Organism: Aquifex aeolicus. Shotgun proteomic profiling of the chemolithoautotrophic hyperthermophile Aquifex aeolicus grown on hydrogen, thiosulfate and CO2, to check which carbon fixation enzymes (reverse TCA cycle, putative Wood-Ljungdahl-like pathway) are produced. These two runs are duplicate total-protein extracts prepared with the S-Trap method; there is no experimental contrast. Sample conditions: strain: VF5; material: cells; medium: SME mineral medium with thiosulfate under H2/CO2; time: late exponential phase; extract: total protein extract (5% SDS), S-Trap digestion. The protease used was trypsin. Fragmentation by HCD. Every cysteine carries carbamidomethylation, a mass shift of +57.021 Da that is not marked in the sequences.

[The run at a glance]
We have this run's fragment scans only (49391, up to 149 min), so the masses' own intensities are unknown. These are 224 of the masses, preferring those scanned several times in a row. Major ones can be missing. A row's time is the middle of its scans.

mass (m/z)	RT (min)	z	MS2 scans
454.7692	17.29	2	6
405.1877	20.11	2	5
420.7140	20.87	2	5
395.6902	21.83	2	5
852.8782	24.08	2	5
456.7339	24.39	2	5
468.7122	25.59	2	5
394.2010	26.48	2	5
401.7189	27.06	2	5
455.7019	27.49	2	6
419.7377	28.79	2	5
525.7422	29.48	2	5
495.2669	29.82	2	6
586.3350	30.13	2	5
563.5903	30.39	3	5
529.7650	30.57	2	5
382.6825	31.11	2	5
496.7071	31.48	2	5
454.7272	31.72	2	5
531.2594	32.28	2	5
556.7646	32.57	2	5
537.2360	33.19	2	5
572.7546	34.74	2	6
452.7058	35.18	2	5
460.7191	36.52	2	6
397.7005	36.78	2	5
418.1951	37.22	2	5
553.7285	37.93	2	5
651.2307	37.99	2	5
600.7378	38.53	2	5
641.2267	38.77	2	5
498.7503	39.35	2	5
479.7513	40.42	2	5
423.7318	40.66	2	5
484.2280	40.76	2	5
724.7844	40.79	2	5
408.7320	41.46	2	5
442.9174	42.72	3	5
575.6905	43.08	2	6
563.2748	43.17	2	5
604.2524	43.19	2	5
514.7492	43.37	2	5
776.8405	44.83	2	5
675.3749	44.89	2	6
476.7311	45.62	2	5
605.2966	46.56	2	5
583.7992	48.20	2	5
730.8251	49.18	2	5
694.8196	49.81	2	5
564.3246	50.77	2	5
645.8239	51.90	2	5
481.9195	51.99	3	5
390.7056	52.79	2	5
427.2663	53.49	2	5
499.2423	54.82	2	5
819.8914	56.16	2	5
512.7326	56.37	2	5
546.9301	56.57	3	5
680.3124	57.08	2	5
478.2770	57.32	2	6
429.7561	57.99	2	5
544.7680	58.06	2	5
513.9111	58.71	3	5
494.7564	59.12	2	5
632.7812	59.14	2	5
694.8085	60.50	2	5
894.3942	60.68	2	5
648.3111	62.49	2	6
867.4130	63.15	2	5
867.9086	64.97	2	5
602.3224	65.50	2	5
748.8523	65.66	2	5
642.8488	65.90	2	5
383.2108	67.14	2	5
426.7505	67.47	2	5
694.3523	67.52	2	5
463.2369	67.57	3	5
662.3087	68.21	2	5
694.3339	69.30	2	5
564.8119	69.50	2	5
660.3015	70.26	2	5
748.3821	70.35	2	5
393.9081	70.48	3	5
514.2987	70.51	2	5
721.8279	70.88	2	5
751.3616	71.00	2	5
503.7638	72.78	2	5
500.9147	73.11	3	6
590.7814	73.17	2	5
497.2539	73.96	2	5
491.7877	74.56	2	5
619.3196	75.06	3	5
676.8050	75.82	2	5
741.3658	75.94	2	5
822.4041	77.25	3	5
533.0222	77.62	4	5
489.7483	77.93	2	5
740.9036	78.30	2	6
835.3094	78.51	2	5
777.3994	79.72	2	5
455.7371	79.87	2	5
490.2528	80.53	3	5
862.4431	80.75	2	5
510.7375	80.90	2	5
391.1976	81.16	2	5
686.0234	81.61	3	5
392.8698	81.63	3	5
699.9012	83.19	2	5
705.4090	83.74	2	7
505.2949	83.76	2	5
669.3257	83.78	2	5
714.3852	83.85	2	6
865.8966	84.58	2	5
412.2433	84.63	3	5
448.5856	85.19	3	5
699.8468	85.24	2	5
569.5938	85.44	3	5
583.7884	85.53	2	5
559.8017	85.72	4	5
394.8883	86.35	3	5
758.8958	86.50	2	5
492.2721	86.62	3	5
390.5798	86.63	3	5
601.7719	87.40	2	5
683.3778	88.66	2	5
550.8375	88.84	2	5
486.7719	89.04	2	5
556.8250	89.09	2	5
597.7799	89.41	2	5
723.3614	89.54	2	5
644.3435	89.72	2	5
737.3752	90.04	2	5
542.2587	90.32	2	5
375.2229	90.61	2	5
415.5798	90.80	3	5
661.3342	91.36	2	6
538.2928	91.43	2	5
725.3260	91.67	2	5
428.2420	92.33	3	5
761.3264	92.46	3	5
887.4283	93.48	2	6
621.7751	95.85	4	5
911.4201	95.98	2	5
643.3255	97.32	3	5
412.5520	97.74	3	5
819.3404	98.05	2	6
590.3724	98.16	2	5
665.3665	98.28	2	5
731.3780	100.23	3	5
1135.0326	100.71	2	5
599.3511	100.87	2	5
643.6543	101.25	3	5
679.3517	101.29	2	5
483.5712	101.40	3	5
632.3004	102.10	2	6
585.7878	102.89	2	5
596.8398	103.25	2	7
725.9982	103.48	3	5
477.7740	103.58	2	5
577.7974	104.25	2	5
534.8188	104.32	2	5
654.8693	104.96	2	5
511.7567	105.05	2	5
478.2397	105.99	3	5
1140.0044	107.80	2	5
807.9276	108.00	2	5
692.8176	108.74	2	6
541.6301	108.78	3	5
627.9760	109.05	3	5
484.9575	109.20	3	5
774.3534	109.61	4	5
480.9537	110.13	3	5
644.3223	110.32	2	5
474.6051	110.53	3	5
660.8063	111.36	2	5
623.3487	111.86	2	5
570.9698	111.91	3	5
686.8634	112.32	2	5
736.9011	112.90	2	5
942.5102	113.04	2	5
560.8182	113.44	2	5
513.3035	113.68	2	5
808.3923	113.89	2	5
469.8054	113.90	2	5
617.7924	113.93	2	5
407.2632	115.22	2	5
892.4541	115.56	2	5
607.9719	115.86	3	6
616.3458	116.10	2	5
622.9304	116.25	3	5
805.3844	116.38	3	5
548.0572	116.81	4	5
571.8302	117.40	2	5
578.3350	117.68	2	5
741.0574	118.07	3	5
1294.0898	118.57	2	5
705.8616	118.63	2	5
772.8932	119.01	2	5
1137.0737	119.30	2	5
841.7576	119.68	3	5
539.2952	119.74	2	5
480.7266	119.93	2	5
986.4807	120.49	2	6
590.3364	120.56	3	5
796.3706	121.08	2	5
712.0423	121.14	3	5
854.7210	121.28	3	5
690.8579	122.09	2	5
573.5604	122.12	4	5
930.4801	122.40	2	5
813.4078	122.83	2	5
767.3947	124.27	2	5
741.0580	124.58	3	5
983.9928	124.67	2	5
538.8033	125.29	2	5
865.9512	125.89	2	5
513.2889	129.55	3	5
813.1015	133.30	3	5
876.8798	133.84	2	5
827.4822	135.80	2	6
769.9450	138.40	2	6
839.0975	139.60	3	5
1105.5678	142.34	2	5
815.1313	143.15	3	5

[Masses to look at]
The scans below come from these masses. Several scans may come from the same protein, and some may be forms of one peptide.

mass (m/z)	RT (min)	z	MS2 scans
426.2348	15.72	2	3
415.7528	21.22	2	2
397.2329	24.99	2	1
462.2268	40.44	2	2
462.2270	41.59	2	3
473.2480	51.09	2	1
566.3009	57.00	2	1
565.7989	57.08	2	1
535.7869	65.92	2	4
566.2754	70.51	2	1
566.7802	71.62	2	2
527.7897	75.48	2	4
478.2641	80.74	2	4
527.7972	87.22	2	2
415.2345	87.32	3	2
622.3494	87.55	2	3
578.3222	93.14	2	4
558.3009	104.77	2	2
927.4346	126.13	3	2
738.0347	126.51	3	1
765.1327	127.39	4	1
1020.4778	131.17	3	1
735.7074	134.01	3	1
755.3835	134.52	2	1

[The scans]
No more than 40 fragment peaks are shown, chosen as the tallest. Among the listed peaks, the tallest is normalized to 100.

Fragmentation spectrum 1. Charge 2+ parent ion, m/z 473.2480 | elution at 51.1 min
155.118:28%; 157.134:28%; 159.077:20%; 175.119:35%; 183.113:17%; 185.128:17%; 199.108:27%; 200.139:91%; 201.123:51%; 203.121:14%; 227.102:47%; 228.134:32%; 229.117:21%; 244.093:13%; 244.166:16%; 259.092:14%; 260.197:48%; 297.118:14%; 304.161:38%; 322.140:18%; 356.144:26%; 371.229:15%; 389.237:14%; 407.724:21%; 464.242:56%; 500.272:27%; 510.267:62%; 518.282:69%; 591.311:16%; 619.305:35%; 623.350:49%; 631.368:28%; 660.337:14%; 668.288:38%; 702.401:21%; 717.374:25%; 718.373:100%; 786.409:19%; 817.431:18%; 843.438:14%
Proposed sequence: QDAIEEIK (confidence 99%)
Assignments:
mz,ion
260.20,y2
389.24,y3
518.28,y4
631.37,y5
702.40,y6
817.43,y7
244.09,b2
371.23,y3-H2O
500.27,y4-H2O
297.12,b3-H2O
668.29,b6-H2O
464.24,parent-H2O++

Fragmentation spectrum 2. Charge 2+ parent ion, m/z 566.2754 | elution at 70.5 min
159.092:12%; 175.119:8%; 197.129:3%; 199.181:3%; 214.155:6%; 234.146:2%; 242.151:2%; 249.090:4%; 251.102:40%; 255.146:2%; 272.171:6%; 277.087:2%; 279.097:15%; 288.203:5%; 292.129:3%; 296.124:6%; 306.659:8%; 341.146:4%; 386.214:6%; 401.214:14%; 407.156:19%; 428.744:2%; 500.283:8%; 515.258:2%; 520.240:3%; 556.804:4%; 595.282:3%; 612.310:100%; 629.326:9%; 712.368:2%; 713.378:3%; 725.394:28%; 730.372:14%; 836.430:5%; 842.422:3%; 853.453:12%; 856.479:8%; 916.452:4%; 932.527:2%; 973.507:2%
Proposed sequence: DYQLPENPR (confidence 99%)
Assignments:
mz,ion
175.12,y1
272.17,y2
386.21,y3
515.26,y4
612.31,y5
306.66,y5++
725.39,y6
853.45,y7
279.10,b2
407.16,b3
520.24,b4
255.15,y2-NH3
595.28,y5-NH3
836.43,y7-NH3
251.10,a2
214.16,internal-QL-CO
242.15,internal-QL
292.13,internal-YQ
341.15,internal-PEN

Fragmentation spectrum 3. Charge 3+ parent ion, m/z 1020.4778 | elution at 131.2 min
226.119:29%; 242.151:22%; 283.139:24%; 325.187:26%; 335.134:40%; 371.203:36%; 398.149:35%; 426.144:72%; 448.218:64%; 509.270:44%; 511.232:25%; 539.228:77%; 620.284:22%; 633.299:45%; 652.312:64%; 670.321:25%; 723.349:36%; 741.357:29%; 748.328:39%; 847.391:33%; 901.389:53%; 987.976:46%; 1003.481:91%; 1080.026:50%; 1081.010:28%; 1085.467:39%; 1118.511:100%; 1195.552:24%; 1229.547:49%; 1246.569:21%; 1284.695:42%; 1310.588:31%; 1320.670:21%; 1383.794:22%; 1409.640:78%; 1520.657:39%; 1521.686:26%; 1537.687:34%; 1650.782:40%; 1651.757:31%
Proposed sequence: EPGCLIACPSPGAVIQYQN(deam)GVVDFDHSK (confidence 99%)
Assignments:
mz,ion
371.20,y3
633.30,y5
748.33,y6
847.39,y7
1003.48,y9
1118.51,y10
1246.57,y11
1537.69,y13
987.98,y18++
1080.03,y20++
1195.55,y22++
670.32,b6
741.36,b7
901.39,b8
1085.47,b10
1310.59,b13
1409.64,b14
1650.78,b16
1229.55,y11-NH3
1520.66,y13-NH3
426.14,b4-H2O
539.23,b5-H2O
652.31,b6-H2O
723.35,b7-H2O
226.12,internal-PGA
242.15,internal-IQ
325.19,internal-PGAV
509.27,internal-PSPGAV

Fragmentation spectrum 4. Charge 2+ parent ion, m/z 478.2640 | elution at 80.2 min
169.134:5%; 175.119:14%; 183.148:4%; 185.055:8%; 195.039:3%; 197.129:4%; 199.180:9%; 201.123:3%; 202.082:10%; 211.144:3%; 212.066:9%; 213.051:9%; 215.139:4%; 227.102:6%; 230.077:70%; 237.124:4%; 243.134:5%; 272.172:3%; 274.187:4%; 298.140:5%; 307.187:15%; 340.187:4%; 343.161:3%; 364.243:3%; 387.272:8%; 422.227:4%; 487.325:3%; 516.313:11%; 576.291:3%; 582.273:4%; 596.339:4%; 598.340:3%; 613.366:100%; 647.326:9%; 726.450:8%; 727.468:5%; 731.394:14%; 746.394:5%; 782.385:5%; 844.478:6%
Proposed sequence: DNLPEIVR (confidence 99%)
Assignments:
mz,ion
175.12,y1
274.19,y2
387.27,y3
516.31,y4
613.37,y5
307.19,y5++
726.45,y6
230.08,b2
343.16,b3
596.34,y5-NH3
212.07,b2-H2O
213.05,b2-NH3
202.08,a2
183.15,internal-LP-CO
211.14,internal-LP
215.14,internal-EI-CO
227.10,internal-PE
243.13,internal-EI
340.19,internal-LPE

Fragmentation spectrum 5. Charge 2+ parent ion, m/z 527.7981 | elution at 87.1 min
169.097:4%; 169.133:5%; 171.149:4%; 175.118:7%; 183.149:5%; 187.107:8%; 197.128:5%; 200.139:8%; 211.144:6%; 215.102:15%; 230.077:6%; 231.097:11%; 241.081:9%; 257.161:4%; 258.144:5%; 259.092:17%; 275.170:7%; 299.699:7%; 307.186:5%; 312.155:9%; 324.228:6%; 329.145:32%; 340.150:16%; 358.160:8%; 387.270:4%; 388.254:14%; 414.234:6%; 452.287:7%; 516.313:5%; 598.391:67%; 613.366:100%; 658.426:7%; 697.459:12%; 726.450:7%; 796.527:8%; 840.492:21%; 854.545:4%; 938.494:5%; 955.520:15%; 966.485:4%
Against scan 4, this peptide measures about 99.07 Da heavier. Shared peaks include that scan's y1, y3, y4, y5, y5++ and y6. Moved by the same mass: that scan's b2 to 329.15 (b3 here).
Proposed sequence: VDNLPEIVR (confidence 99%)
Assignments:
mz,ion
175.12,y1
387.27,y3
516.31,y4
613.37,y5
307.19,y5++
726.45,y6
840.49,y7
955.52,y8
215.10,b2
329.15,b3
257.16,y2-NH3
938.49,y8-NH3
187.11,a2
183.15,internal-LP-CO
211.14,internal-LP
230.08,internal-DN

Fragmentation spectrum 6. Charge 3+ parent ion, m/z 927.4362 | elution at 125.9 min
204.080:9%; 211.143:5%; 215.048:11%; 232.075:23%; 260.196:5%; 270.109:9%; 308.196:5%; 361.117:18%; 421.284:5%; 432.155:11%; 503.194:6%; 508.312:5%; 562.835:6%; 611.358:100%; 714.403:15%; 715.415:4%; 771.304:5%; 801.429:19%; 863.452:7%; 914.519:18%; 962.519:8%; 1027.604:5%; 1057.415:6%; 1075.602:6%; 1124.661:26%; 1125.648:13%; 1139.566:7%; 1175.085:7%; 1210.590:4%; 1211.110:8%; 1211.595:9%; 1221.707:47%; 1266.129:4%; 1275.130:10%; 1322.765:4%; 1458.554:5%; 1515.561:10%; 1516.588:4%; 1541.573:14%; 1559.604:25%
Proposed sequence: ACEAACQQWHDTTPPILSPEEVIK (confidence 99%)
Assignments:
mz,ion
260.20,y2
714.40,y6
801.43,y7
914.52,y8
1027.60,y9
1124.66,y10
562.84,y10++
1221.71,y11
611.36,y11++
1322.77,y12
1139.57,y19++
1175.09,y20++
1210.59,y21++
1275.13,y22++
232.08,b2
361.12,b3
432.16,b4
503.19,b5
1458.55,b12
1559.60,b13
1266.13,y22-H2O++
1541.57,b13-H2O
771.30,b13-H2O++
204.08,a2
211.14,internal-PI
308.20,internal-PPI
421.28,internal-PPIL
508.31,internal-PPILS

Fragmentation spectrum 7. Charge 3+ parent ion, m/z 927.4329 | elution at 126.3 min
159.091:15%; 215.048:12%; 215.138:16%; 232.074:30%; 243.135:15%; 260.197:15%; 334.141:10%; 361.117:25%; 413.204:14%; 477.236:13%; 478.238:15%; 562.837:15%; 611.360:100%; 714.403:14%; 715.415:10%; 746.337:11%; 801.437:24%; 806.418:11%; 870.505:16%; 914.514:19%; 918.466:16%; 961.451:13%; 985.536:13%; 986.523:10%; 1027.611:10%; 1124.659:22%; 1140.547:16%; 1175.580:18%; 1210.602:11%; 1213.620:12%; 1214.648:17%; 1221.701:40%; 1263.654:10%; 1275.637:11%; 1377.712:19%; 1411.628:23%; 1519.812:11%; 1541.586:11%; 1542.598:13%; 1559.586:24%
The same precursor as scan 6 and at about the same time. Shared peaks include scan 6's y7, y8, y9, y10, y10++, y11, y11++ and y21++.
Proposed sequence: ACEAACQQWHDTTPPILSPEEVIK (confidence 90%)
Assignments:
mz,ion
260.20,y2
714.40,y6
801.44,y7
914.51,y8
1027.61,y9
1124.66,y10
562.84,y10++
1221.70,y11
611.36,y11++
1210.60,y21++
232.07,b2
361.12,b3
1559.59,b13
986.52,y17-H2O++
1541.59,b13-H2O
1542.60,b13-NH3
159.09,imm W

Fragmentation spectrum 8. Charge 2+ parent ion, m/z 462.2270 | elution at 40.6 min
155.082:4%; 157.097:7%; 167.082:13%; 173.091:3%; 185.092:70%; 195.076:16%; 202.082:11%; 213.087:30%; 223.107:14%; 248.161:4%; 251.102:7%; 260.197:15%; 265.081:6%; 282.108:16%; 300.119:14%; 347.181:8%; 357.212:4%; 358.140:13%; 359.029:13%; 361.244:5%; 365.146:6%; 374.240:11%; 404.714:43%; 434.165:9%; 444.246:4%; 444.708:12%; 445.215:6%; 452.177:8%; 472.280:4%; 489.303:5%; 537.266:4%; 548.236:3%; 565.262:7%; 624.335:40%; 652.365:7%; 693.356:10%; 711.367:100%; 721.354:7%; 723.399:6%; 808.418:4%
Proposed sequence: DPSYSNIK (confidence 99%)
Assignments:
mz,ion
260.20,y2
374.24,y3
624.34,y5
711.37,y6
808.42,y7
404.71,y7++
213.09,b2
300.12,b3
357.21,y3-NH3
444.25,y4-NH3
693.36,y6-H2O
347.18,y6-H2O++
195.08,b2-H2O
282.11,b3-H2O
185.09,a2
202.08,internal-SN
223.11,internal-SY-CO
251.10,internal-SY
365.15,internal-YSN
452.18,internal-SYSN

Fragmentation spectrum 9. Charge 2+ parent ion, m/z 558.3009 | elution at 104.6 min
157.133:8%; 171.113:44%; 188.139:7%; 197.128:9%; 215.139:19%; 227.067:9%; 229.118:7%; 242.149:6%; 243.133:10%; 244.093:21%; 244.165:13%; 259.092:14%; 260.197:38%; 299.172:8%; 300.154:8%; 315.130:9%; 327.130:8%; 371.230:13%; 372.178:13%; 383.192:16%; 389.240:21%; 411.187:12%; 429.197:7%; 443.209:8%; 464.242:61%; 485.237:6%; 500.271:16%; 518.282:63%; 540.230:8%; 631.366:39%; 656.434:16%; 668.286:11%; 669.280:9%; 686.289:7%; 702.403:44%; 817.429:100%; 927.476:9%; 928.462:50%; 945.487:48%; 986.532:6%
Relative to scan 1, the neutral mass is about 170.11 Da heavier. Shared peaks include that scan's y2, y3, y4, y5, y6 and y7.
Proposed sequence: GLQDAIEEIK (confidence 99%)
Assignments:
mz,ion
260.20,y2
389.24,y3
518.28,y4
631.37,y5
702.40,y6
817.43,y7
945.49,y8
171.11,b2
299.17,b3
485.24,b5
371.23,y3-H2O
500.27,y4-H2O
927.48,y8-H2O
928.46,y8-NH3
464.24,y8-H2O++
215.14,internal-IE-CO
242.15,internal-LQ
243.13,internal-IE
244.09,internal-QD
259.09,internal-EE
300.15,internal-DAI
315.13,internal-QDA
372.18,internal-IEE
429.20,internal-DAIE

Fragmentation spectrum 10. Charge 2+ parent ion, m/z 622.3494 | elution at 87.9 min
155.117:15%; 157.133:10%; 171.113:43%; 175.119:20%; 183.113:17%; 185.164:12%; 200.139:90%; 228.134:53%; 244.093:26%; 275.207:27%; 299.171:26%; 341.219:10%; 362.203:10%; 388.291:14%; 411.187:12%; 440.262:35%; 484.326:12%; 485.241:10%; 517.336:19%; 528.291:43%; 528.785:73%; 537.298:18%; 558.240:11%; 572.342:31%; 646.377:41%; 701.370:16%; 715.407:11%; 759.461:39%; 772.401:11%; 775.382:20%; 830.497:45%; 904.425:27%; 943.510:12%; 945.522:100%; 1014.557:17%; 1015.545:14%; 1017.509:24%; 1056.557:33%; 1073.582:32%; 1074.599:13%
Against scan 9, the neutral mass is about 128.10 Da heavier. Recurring here: scan 9's b2 and b3. Moved by the same mass: scan 9's y2 to 388.29 (y3 here), y3 to 517.34 (y4 here), y4 to 646.38 (y5 here), y5 to 759.46 (y6 here), y6 to 830.50 (y7 here).
Proposed sequence: GLQDAIEEIKK (confidence 99%)
Assignments:
mz,ion
275.21,y2
388.29,y3
517.34,y4
646.38,y5
759.46,y6
830.50,y7
945.52,y8
1073.58,y9
537.30,y9++
171.11,b2
299.17,b3
1056.56,y9-NH3
528.29,y9-H2O++
528.79,y9-NH3++
244.09,internal-QD

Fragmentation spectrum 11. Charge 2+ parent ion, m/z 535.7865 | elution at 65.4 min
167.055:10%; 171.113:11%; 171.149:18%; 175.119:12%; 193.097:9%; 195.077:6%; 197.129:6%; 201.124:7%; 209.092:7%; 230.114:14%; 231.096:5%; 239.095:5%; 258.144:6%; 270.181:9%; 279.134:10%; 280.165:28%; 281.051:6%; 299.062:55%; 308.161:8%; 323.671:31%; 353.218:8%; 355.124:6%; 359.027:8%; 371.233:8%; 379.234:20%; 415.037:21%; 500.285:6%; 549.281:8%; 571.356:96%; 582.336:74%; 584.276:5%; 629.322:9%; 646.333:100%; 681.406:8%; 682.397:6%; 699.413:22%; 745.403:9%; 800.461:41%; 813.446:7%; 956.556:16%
Proposed sequence: EPVVPGAVM(ox)R (confidence 90%)
Assignments:
mz,ion
175.12,y1
549.28,y5
646.33,y6
323.67,y6++
745.40,y7
582.34,y6-CH4SO
681.41,y7-CH4SO
209.09,b2-H2O
308.16,b3-H2O
353.22,internal-VVPG
Further peaks fit a co-eluting peptide: LGVTQPVVTR (2+), giving b2 171.11, b3 270.18, y5 571.36, y6 699.41, y7 800.46, y9 956.56

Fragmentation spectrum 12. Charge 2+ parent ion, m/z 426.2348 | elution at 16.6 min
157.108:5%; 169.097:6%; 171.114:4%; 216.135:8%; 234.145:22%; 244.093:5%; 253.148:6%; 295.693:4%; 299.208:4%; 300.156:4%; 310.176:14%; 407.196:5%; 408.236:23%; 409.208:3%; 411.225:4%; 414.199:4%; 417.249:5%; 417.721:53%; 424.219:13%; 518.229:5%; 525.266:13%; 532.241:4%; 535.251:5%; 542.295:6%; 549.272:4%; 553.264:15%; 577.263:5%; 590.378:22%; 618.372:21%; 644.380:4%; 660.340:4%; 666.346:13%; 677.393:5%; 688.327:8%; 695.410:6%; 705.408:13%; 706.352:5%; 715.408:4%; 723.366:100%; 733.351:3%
Proposed sequence: KGIENYK (confidence 99%)
Assignments:
mz,ion
310.18,y2
424.22,y3
553.26,y4
666.35,y5
723.37,y6
299.21,b3
542.30,b5
407.20,y3-NH3
535.25,y4-H2O
169.10,b2-NH3
411.23,b4-NH3
525.27,b5-NH3
688.33,b6-NH3
417.72,parent-NH3++
171.11,internal-GI
244.09,internal-EN
300.16,internal-GIE
414.20,internal-GIEN

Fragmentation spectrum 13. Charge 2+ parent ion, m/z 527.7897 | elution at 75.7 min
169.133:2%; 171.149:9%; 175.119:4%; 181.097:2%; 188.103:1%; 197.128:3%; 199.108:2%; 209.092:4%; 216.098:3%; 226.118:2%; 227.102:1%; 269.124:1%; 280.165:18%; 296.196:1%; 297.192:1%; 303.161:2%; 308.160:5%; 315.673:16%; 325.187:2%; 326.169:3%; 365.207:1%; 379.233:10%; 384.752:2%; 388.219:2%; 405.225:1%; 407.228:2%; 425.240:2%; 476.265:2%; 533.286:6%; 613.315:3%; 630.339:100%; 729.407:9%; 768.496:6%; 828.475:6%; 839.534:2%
Against scan 11, the neutral mass is about 15.99 Da lighter. The peaks in common include that scan's y1. Shifted by that mass, divided by the ion's charge: that scan's y5 to 533.29, y6 to 630.34, y6++ to 315.67, y7 to 729.41.
Proposed sequence: EPVVPGAVMR (confidence 99%)
Assignments:
mz,ion
175.12,y1
405.23,y3
476.27,y4
533.29,y5
630.34,y6
315.67,y6++
729.41,y7
365.21,y7++
828.48,y8
227.10,b2
326.17,b3
425.24,b4
613.32,y6-NH3
209.09,b2-H2O
308.16,b3-H2O
407.23,b4-H2O
199.11,a2
169.13,internal-PV-CO
197.13,internal-PV
226.12,internal-PGA
296.20,internal-PVV
325.19,internal-VPGA

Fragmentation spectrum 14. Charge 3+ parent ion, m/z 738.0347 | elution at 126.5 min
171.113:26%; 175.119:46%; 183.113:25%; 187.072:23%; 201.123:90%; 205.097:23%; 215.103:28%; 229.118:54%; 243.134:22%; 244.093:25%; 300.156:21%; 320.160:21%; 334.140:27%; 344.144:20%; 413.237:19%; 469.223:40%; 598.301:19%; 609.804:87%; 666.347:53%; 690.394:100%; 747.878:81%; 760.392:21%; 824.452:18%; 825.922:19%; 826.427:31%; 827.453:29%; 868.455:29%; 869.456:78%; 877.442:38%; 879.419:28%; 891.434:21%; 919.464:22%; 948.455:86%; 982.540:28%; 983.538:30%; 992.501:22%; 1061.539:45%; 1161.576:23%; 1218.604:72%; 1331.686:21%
Proposed sequence: EVFGEGVYLGGGGYHPYALAR (confidence 90%)
Assignments:
mz,ion
175.12,y1
690.39,y6
827.45,y7
1161.58,y11
1218.60,y12
609.80,y12++
1331.69,y13
666.35,y13++
747.88,y14++
825.92,y16++
229.12,b2
201.12,a2
171.11,internal-LG
187.07,internal-GE
205.10,internal-FG
244.09,internal-GEG
320.16,internal-GVY
334.14,internal-FGE
469.22,internal-HPYA
826.43,y16++ isotope

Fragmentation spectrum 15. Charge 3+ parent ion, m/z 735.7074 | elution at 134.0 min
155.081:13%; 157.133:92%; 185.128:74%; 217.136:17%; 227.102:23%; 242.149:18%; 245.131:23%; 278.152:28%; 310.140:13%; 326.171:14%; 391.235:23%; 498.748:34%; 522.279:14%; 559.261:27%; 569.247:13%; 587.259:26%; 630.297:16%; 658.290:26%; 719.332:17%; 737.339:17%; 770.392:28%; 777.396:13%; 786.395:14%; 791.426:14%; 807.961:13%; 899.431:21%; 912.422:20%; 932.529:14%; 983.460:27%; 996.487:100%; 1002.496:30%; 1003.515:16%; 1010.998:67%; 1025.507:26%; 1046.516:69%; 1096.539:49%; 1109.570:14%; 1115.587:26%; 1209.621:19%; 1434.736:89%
Proposed sequence: IAGYQTHPDLLPETFMLMK (confidence 99%)
Assignments:
mz,ion
278.15,y2
391.24,y3
522.28,y4
770.39,y6
899.43,y7
996.49,y8
498.75,y8++
1109.57,y9
1434.74,y12
786.40,y13++
1011.00,y17++
1046.52,y18++
185.13,b2
242.15,b3
983.46,b9
1096.54,b10
1209.62,b11
777.40,y13-H2O++
157.13,a2
217.14,internal-ML-CO
227.10,internal-PE
245.13,internal-ML
326.17,internal-PDL

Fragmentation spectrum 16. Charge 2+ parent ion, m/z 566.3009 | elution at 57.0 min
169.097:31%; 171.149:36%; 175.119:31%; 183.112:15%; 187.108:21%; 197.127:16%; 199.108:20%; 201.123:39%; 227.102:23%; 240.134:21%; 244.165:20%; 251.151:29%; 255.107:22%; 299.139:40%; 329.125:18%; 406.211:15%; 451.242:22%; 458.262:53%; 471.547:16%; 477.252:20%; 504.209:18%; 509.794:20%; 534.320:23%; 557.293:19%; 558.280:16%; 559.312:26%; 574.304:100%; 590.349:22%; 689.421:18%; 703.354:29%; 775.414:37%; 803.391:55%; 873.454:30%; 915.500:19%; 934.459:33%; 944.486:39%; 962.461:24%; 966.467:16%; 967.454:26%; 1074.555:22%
Proposed sequence: VSAGLEPACVK as its M+1 isotope (confidence 99%)
Assignments:
mz,ion
406.21,y3
477.25,y4
574.30,y5
703.35,y6
873.45,y8
944.49,y9
187.11,b2
557.29,b6
169.10,b2-H2O
240.13,b3-H2O
966.47,b10-H2O

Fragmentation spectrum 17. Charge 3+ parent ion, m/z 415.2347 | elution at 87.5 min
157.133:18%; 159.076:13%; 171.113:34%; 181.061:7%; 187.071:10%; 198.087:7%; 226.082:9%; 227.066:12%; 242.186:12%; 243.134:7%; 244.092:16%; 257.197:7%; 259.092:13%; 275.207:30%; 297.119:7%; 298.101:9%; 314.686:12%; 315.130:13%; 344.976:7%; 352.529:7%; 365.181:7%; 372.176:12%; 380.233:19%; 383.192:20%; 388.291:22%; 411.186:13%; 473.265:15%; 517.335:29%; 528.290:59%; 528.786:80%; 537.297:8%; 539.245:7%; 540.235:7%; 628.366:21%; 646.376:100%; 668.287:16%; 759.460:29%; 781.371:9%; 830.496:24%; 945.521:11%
Same neutral mass as scan 10, at another charge and at about the same time. The peaks in common include that scan's y2, y3, y4, y5, y6, y7, y8 and y9++.
Proposed sequence: GLQDAIEEIKK (confidence 99%)
Assignments:
mz,ion
275.21,y2
388.29,y3
517.34,y4
646.38,y5
759.46,y6
380.23,y6++
830.50,y7
945.52,y8
473.27,y8++
537.30,y9++
171.11,b2
257.20,y2-H2O
628.37,y5-H2O
314.69,y5-H2O++
528.29,y9-H2O++
528.79,y9-NH3++
159.08,internal-DA-CO
187.07,internal-DA
242.19,internal-IK
243.13,internal-IE
244.09,internal-QD
259.09,internal-EE
315.13,internal-QDA
372.18,internal-IEE

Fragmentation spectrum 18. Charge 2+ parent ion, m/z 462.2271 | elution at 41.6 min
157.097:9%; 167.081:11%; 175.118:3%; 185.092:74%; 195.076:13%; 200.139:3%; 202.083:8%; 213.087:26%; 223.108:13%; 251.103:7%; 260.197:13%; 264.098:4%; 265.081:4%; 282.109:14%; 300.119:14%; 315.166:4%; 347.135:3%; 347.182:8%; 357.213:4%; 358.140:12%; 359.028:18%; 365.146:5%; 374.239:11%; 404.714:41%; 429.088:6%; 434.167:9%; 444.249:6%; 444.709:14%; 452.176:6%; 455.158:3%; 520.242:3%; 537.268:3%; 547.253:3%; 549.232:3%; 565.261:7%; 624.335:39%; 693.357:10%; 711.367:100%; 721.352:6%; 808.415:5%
Same precursor as scan 8. The peaks in common include scan 8's b2, b3, y2, y3, y5, y6, y7 and y7++.
Proposed sequence: DPSYSNIK (confidence 99%)
Assignments:
mz,ion
260.20,y2
374.24,y3
624.34,y5
711.37,y6
808.42,y7
404.71,y7++
213.09,b2
300.12,b3
357.21,y3-NH3
444.25,y4-NH3
693.36,y6-H2O
347.18,y6-H2O++
195.08,b2-H2O
282.11,b3-H2O
185.09,a2
202.08,internal-SN
223.11,internal-SY-CO
251.10,internal-SY
315.17,internal-SNI
347.14,internal-YSN-H2O
365.15,internal-YSN
452.18,internal-SYSN
549.23,internal-PSYSN

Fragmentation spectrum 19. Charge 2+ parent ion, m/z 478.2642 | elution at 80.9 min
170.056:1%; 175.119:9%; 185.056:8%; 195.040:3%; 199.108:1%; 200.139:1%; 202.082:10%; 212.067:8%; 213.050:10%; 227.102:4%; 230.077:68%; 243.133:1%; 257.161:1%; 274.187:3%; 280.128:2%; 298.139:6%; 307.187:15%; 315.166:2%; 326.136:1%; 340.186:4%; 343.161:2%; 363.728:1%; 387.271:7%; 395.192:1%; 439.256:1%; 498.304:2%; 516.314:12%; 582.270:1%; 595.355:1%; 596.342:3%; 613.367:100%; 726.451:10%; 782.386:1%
Same precursor as scan 4. Recurring here: that scan's b3, y1, y2, y3, y4, y5, y5++ and y6.
Proposed sequence: DNLPEIVR (confidence 99%)
Assignments:
mz,ion
175.12,y1
274.19,y2
387.27,y3
516.31,y4
613.37,y5
307.19,y5++
726.45,y6
363.73,y6++
230.08,b2
343.16,b3
257.16,y2-NH3
498.30,y4-H2O
595.36,y5-H2O
596.34,y5-NH3
212.07,b2-H2O
213.05,b2-NH3
326.14,b3-NH3
202.08,a2
315.17,a3
199.11,internal-PE-CO
227.10,internal-PE
243.13,internal-EI
340.19,internal-LPE
439.26,internal-PEIV

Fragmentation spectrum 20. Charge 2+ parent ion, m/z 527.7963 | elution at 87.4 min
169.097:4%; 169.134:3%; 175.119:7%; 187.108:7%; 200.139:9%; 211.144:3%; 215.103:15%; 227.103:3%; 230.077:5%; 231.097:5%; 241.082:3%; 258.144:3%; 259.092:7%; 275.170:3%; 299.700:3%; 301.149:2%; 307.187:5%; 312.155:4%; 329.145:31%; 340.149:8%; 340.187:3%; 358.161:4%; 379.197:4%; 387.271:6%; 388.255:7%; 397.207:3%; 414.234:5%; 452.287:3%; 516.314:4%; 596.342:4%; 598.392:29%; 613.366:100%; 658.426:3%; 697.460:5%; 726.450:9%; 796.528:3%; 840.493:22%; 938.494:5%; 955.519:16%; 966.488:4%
The same precursor as scan 5 and at about the same time. Shared peaks include scan 5's y1, y3, y4, y5, y5++, y6, y7 and y8.
Proposed sequence: VDNLPEIVR (confidence 99%)
Assignments:
mz,ion
175.12,y1
387.27,y3
516.31,y4
613.37,y5
307.19,y5++
726.45,y6
840.49,y7
955.52,y8
215.10,b2
329.15,b3
596.34,y5-NH3
938.49,y8-NH3
187.11,a2
301.15,a3
211.14,internal-LP
227.10,internal-PE
230.08,internal-DN
340.19,internal-LPE

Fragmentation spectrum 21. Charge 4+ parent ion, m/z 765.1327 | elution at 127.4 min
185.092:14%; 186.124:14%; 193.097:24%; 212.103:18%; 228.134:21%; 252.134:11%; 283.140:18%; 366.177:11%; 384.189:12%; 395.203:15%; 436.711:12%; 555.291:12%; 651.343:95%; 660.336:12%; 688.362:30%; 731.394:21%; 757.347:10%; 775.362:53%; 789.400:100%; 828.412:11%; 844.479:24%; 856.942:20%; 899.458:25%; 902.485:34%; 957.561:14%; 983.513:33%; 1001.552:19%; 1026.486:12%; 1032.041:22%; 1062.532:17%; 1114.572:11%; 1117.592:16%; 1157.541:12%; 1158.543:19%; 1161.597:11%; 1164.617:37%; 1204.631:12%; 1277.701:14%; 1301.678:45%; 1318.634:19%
Proposed sequence: GYPNATLYDPPGVGGTGYIYVLPHGDHVK (confidence 90%)
Assignments:
mz,ion
555.29,y5
789.40,y7
395.20,y7++
902.49,y8
1001.55,y9
1164.62,y10
1277.70,y11
856.94,y16++
983.51,y19++
1032.04,y20++
688.36,y20+++
193.10,a2
252.13,internal-PPG
283.14,internal-PNA
384.19,internal-PNAT
660.34,internal-PNATLY
Further peaks fit a co-eluting peptide: INPSCLIEIDGGIK (2+), giving b2 228.13, y7 731.39, y8 844.48, y9 957.56, y10 1117.59, y11 1204.63, y12 1301.68

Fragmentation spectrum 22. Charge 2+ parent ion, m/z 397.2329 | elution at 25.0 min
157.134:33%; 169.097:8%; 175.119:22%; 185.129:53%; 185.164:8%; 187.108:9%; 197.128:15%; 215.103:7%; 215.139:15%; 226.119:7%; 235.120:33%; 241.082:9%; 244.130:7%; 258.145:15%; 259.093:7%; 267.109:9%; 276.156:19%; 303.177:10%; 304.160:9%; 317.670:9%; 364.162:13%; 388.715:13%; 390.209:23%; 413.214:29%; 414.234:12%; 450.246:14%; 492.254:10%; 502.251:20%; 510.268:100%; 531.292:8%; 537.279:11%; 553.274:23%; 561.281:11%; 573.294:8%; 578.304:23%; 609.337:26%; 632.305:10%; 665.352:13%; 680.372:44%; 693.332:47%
Proposed sequence: IAVPHEK (confidence 99%)
Assignments:
mz,ion
276.16,y2
413.21,y3
510.27,y4
609.34,y5
680.37,y6
185.13,b2
258.15,y2-H2O
492.25,y4-H2O
157.13,a2
388.72,parent-NH3++
197.13,internal-VP
235.12,internal-PH
267.11,internal-HE
364.16,internal-PHE

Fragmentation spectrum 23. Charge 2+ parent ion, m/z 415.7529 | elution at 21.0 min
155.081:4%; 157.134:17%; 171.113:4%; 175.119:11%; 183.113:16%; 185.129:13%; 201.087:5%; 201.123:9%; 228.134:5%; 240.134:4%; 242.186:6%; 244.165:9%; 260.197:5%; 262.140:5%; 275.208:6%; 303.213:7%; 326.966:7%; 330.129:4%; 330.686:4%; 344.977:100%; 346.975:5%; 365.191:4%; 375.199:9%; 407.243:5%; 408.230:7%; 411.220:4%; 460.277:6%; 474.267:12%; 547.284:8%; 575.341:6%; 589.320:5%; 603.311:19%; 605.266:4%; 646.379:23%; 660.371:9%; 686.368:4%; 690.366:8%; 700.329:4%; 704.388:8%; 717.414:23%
Proposed sequence: ALEELKK (confidence 30%); alternatively AIEEIKK (confidence 30%); alternatively none of these (confidence 40%)
Leucine and isoleucine cannot be told apart here.
Assignments, assuming the first:
mz,ion
275.21,y2
646.38,y5
185.13,b2
157.13,a2
407.24,parent-NH3++

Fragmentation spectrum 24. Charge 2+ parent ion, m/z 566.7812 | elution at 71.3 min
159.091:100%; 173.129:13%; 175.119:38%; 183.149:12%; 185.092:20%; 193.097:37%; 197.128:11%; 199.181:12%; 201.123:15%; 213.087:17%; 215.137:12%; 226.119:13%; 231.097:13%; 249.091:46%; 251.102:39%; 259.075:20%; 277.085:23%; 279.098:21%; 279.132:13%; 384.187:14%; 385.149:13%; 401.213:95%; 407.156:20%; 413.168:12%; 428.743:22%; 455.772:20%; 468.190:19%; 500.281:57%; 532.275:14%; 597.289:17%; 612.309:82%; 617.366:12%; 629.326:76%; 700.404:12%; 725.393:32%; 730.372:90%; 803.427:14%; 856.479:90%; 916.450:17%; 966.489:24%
Proposed sequence: DYQLPENPR as its M+1 isotope (confidence 90%)
Assignments:
mz,ion
175.12,y1
612.31,y5
725.39,y6
279.10,b2
407.16,b3
251.10,a2

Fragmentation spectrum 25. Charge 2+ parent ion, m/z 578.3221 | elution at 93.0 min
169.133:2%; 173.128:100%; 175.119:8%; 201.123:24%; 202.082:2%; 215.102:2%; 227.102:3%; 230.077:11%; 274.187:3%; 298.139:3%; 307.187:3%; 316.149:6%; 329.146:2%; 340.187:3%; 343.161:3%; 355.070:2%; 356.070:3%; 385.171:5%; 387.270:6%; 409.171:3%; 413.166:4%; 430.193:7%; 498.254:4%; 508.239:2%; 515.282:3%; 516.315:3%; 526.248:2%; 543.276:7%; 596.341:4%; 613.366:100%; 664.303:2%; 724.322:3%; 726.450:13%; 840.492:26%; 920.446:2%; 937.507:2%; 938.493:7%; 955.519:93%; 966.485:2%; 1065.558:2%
Relative to scan 5, the neutral mass is about 101.05 Da heavier. The peaks in common include that scan's y1, y3, y4, y5, y5++, y6, y7 and y8. Moved by the same mass: scan 5's b2 to 316.15 (b3 here), b3 to 430.19 (b4 here).
Proposed sequence: TVDNLPEIVR (confidence 99%)
Assignments:
mz,ion
175.12,y1
274.19,y2
387.27,y3
516.32,y4
613.37,y5
307.19,y5++
726.45,y6
840.49,y7
955.52,y8
201.12,b2
316.15,b3
430.19,b4
543.28,b5
596.34,y5-NH3
937.51,y8-H2O
938.49,y8-NH3
298.14,b3-H2O
413.17,b4-NH3
526.25,b5-NH3
173.13,a2
515.28,a5
202.08,internal-DN-CO
215.10,internal-VD
227.10,internal-PE
230.08,internal-DN
329.15,internal-VDN
340.19,internal-LPE
343.16,internal-DNL

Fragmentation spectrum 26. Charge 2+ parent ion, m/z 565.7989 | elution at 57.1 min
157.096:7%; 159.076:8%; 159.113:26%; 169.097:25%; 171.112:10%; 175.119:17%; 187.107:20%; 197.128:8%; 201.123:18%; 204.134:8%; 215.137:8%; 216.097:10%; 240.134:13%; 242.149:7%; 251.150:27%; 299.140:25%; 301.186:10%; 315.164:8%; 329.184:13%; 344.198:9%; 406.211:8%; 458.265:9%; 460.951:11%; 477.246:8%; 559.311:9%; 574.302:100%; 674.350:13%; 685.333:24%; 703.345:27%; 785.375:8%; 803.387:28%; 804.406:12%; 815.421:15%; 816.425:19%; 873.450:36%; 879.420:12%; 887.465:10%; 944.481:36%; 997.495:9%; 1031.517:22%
Proposed sequence: VSAGLEPACVK (confidence 99%)
Assignments:
mz,ion
406.21,y3
477.25,y4
574.30,y5
703.35,y6
816.43,y7
873.45,y8
944.48,y9
1031.52,y10
187.11,b2
315.16,b4
685.33,y6-H2O
169.10,b2-H2O
240.13,b3-H2O
159.11,a2
159.08,internal-SA
171.11,internal-GL
216.10,internal-SAG
242.15,internal-AGL
329.18,internal-SAGL

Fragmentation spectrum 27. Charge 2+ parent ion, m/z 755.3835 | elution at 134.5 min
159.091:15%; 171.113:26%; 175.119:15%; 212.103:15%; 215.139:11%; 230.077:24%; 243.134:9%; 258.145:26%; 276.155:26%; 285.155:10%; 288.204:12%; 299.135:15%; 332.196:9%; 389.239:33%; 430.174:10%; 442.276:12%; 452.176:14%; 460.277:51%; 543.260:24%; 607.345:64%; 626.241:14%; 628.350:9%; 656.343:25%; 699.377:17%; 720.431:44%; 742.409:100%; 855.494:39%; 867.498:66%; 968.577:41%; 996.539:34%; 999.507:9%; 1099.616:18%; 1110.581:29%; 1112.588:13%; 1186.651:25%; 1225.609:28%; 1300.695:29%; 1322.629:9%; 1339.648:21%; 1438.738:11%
Proposed sequence: GLNDNEFLFALEK (confidence 99%)
Assignments:
mz,ion
276.16,y2
389.24,y3
460.28,y4
607.35,y5
720.43,y6
867.50,y7
996.54,y8
1110.58,y9
1225.61,y10
1339.65,y11
171.11,b2
285.16,b3
258.15,y2-H2O
1322.63,y11-NH3
626.24,b6-NH3
215.14,internal-LE-CO
230.08,internal-ND
243.13,internal-LE
332.20,internal-LFA
Further peaks fit a co-eluting peptide: IPNSMLIPLDELR (2+), giving y1 175.12, y2 288.20, b5 543.26, b6 656.34, y6 742.41, y7 855.49, y8 968.58, y9 1099.62, y10 1186.65, y11 1300.70

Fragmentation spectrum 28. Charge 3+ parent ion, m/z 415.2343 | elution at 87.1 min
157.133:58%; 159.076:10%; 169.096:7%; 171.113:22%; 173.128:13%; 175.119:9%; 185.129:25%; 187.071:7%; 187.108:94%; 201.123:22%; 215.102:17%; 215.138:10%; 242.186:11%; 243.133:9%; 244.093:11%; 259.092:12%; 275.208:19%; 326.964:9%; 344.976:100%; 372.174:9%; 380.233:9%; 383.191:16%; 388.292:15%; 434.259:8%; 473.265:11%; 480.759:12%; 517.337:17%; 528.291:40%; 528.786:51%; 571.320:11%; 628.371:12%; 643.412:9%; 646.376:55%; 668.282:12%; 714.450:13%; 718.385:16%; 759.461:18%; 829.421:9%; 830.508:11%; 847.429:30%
Same precursor as scan 17 and at about the same time. Recurring here: that scan's b2, y2, y3, y4, y5, y6, y6++ and y8++.
Proposed sequence: GLQDAIEEIKK (confidence 99%)
Assignments:
mz,ion
275.21,y2
388.29,y3
517.34,y4
646.38,y5
759.46,y6
380.23,y6++
473.27,y8++
171.11,b2
628.37,y5-H2O
528.29,y9-H2O++
528.79,y9-NH3++
372.17,internal-IEE
Further peaks fit a co-eluting peptide: DVAIEFHSLSK (3+), giving b2 215.10, y4 434.26, y5 571.32, y6 718.39, y7 847.43

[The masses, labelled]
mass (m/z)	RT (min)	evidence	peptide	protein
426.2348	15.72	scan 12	KGIENYK	ppa
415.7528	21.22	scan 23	ALEELKK (only a guess)	ppa (or a close relative), if the peptide is right
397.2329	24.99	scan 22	IAVPHEK	ppa
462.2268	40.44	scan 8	DPSYSNIK	ppa
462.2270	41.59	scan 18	DPSYSNIK	ppa
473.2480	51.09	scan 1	QDAIEEIK	ppa
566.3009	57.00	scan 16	VSAGLEPACVK as its M+1 isotope	fdoH
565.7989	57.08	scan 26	VSAGLEPACVK	fdoH
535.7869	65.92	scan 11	EPVVPGAVM(ox)R	ppa
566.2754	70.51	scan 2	DYQLPENPR	fdoH
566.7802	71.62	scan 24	DYQLPENPR as its M+1 isotope	fdoH
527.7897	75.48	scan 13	EPVVPGAVMR	ppa
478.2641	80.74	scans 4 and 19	DNLPEIVR	ppa
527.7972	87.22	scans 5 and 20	VDNLPEIVR	ppa
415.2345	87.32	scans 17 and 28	GLQDAIEEIKK	ppa
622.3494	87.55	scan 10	GLQDAIEEIKK	ppa
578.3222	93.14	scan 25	TVDNLPEIVR	ppa
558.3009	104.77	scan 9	GLQDAIEEIK	ppa
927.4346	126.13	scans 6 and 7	ACEAACQQWHDTTPPILSPEEVIK	fdoH
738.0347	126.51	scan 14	EVFGEGVYLGGGGYHPYALAR	acuC1
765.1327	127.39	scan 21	GYPNATLYDPPGVGGTGYIYVLPHGDHVK	fdoH
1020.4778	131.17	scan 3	EPGCLIACPSPGAVIQYQN(deam)GVVDFDHSK	fdoH
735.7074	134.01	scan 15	IAGYQTHPDLLPETFMLMK	fdoH
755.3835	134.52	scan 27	GLNDNEFLFALEK	acuC1

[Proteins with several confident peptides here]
- Scans 1, 4, 5, 8, 9, 10, 11, 12, 13, 17, 18, 19, 20, 22, 25 and 28: 10 peptides of Inorganic pyrophosphatase (ppa, O67501). These scans cover residues 77-86, 106-112, 114-131 and 157-173 of its 178 residues. Scan 23 may belong here too.
- Scans 2, 3, 6, 7, 15, 16, 21, 24 and 26: 6 peptides of Formate dehydrogenase beta subunit (fdoH, O67147). These scans cover residues 47-70, 73-91, 115-142, 176-186 and 216-253 of its 303 residues.
- Scans 14 and 27: 2 peptides of Acetoin utilization protein AcuC (acuC1, O67135). These scans cover residues 225-237 and 284-304 of its 375 residues.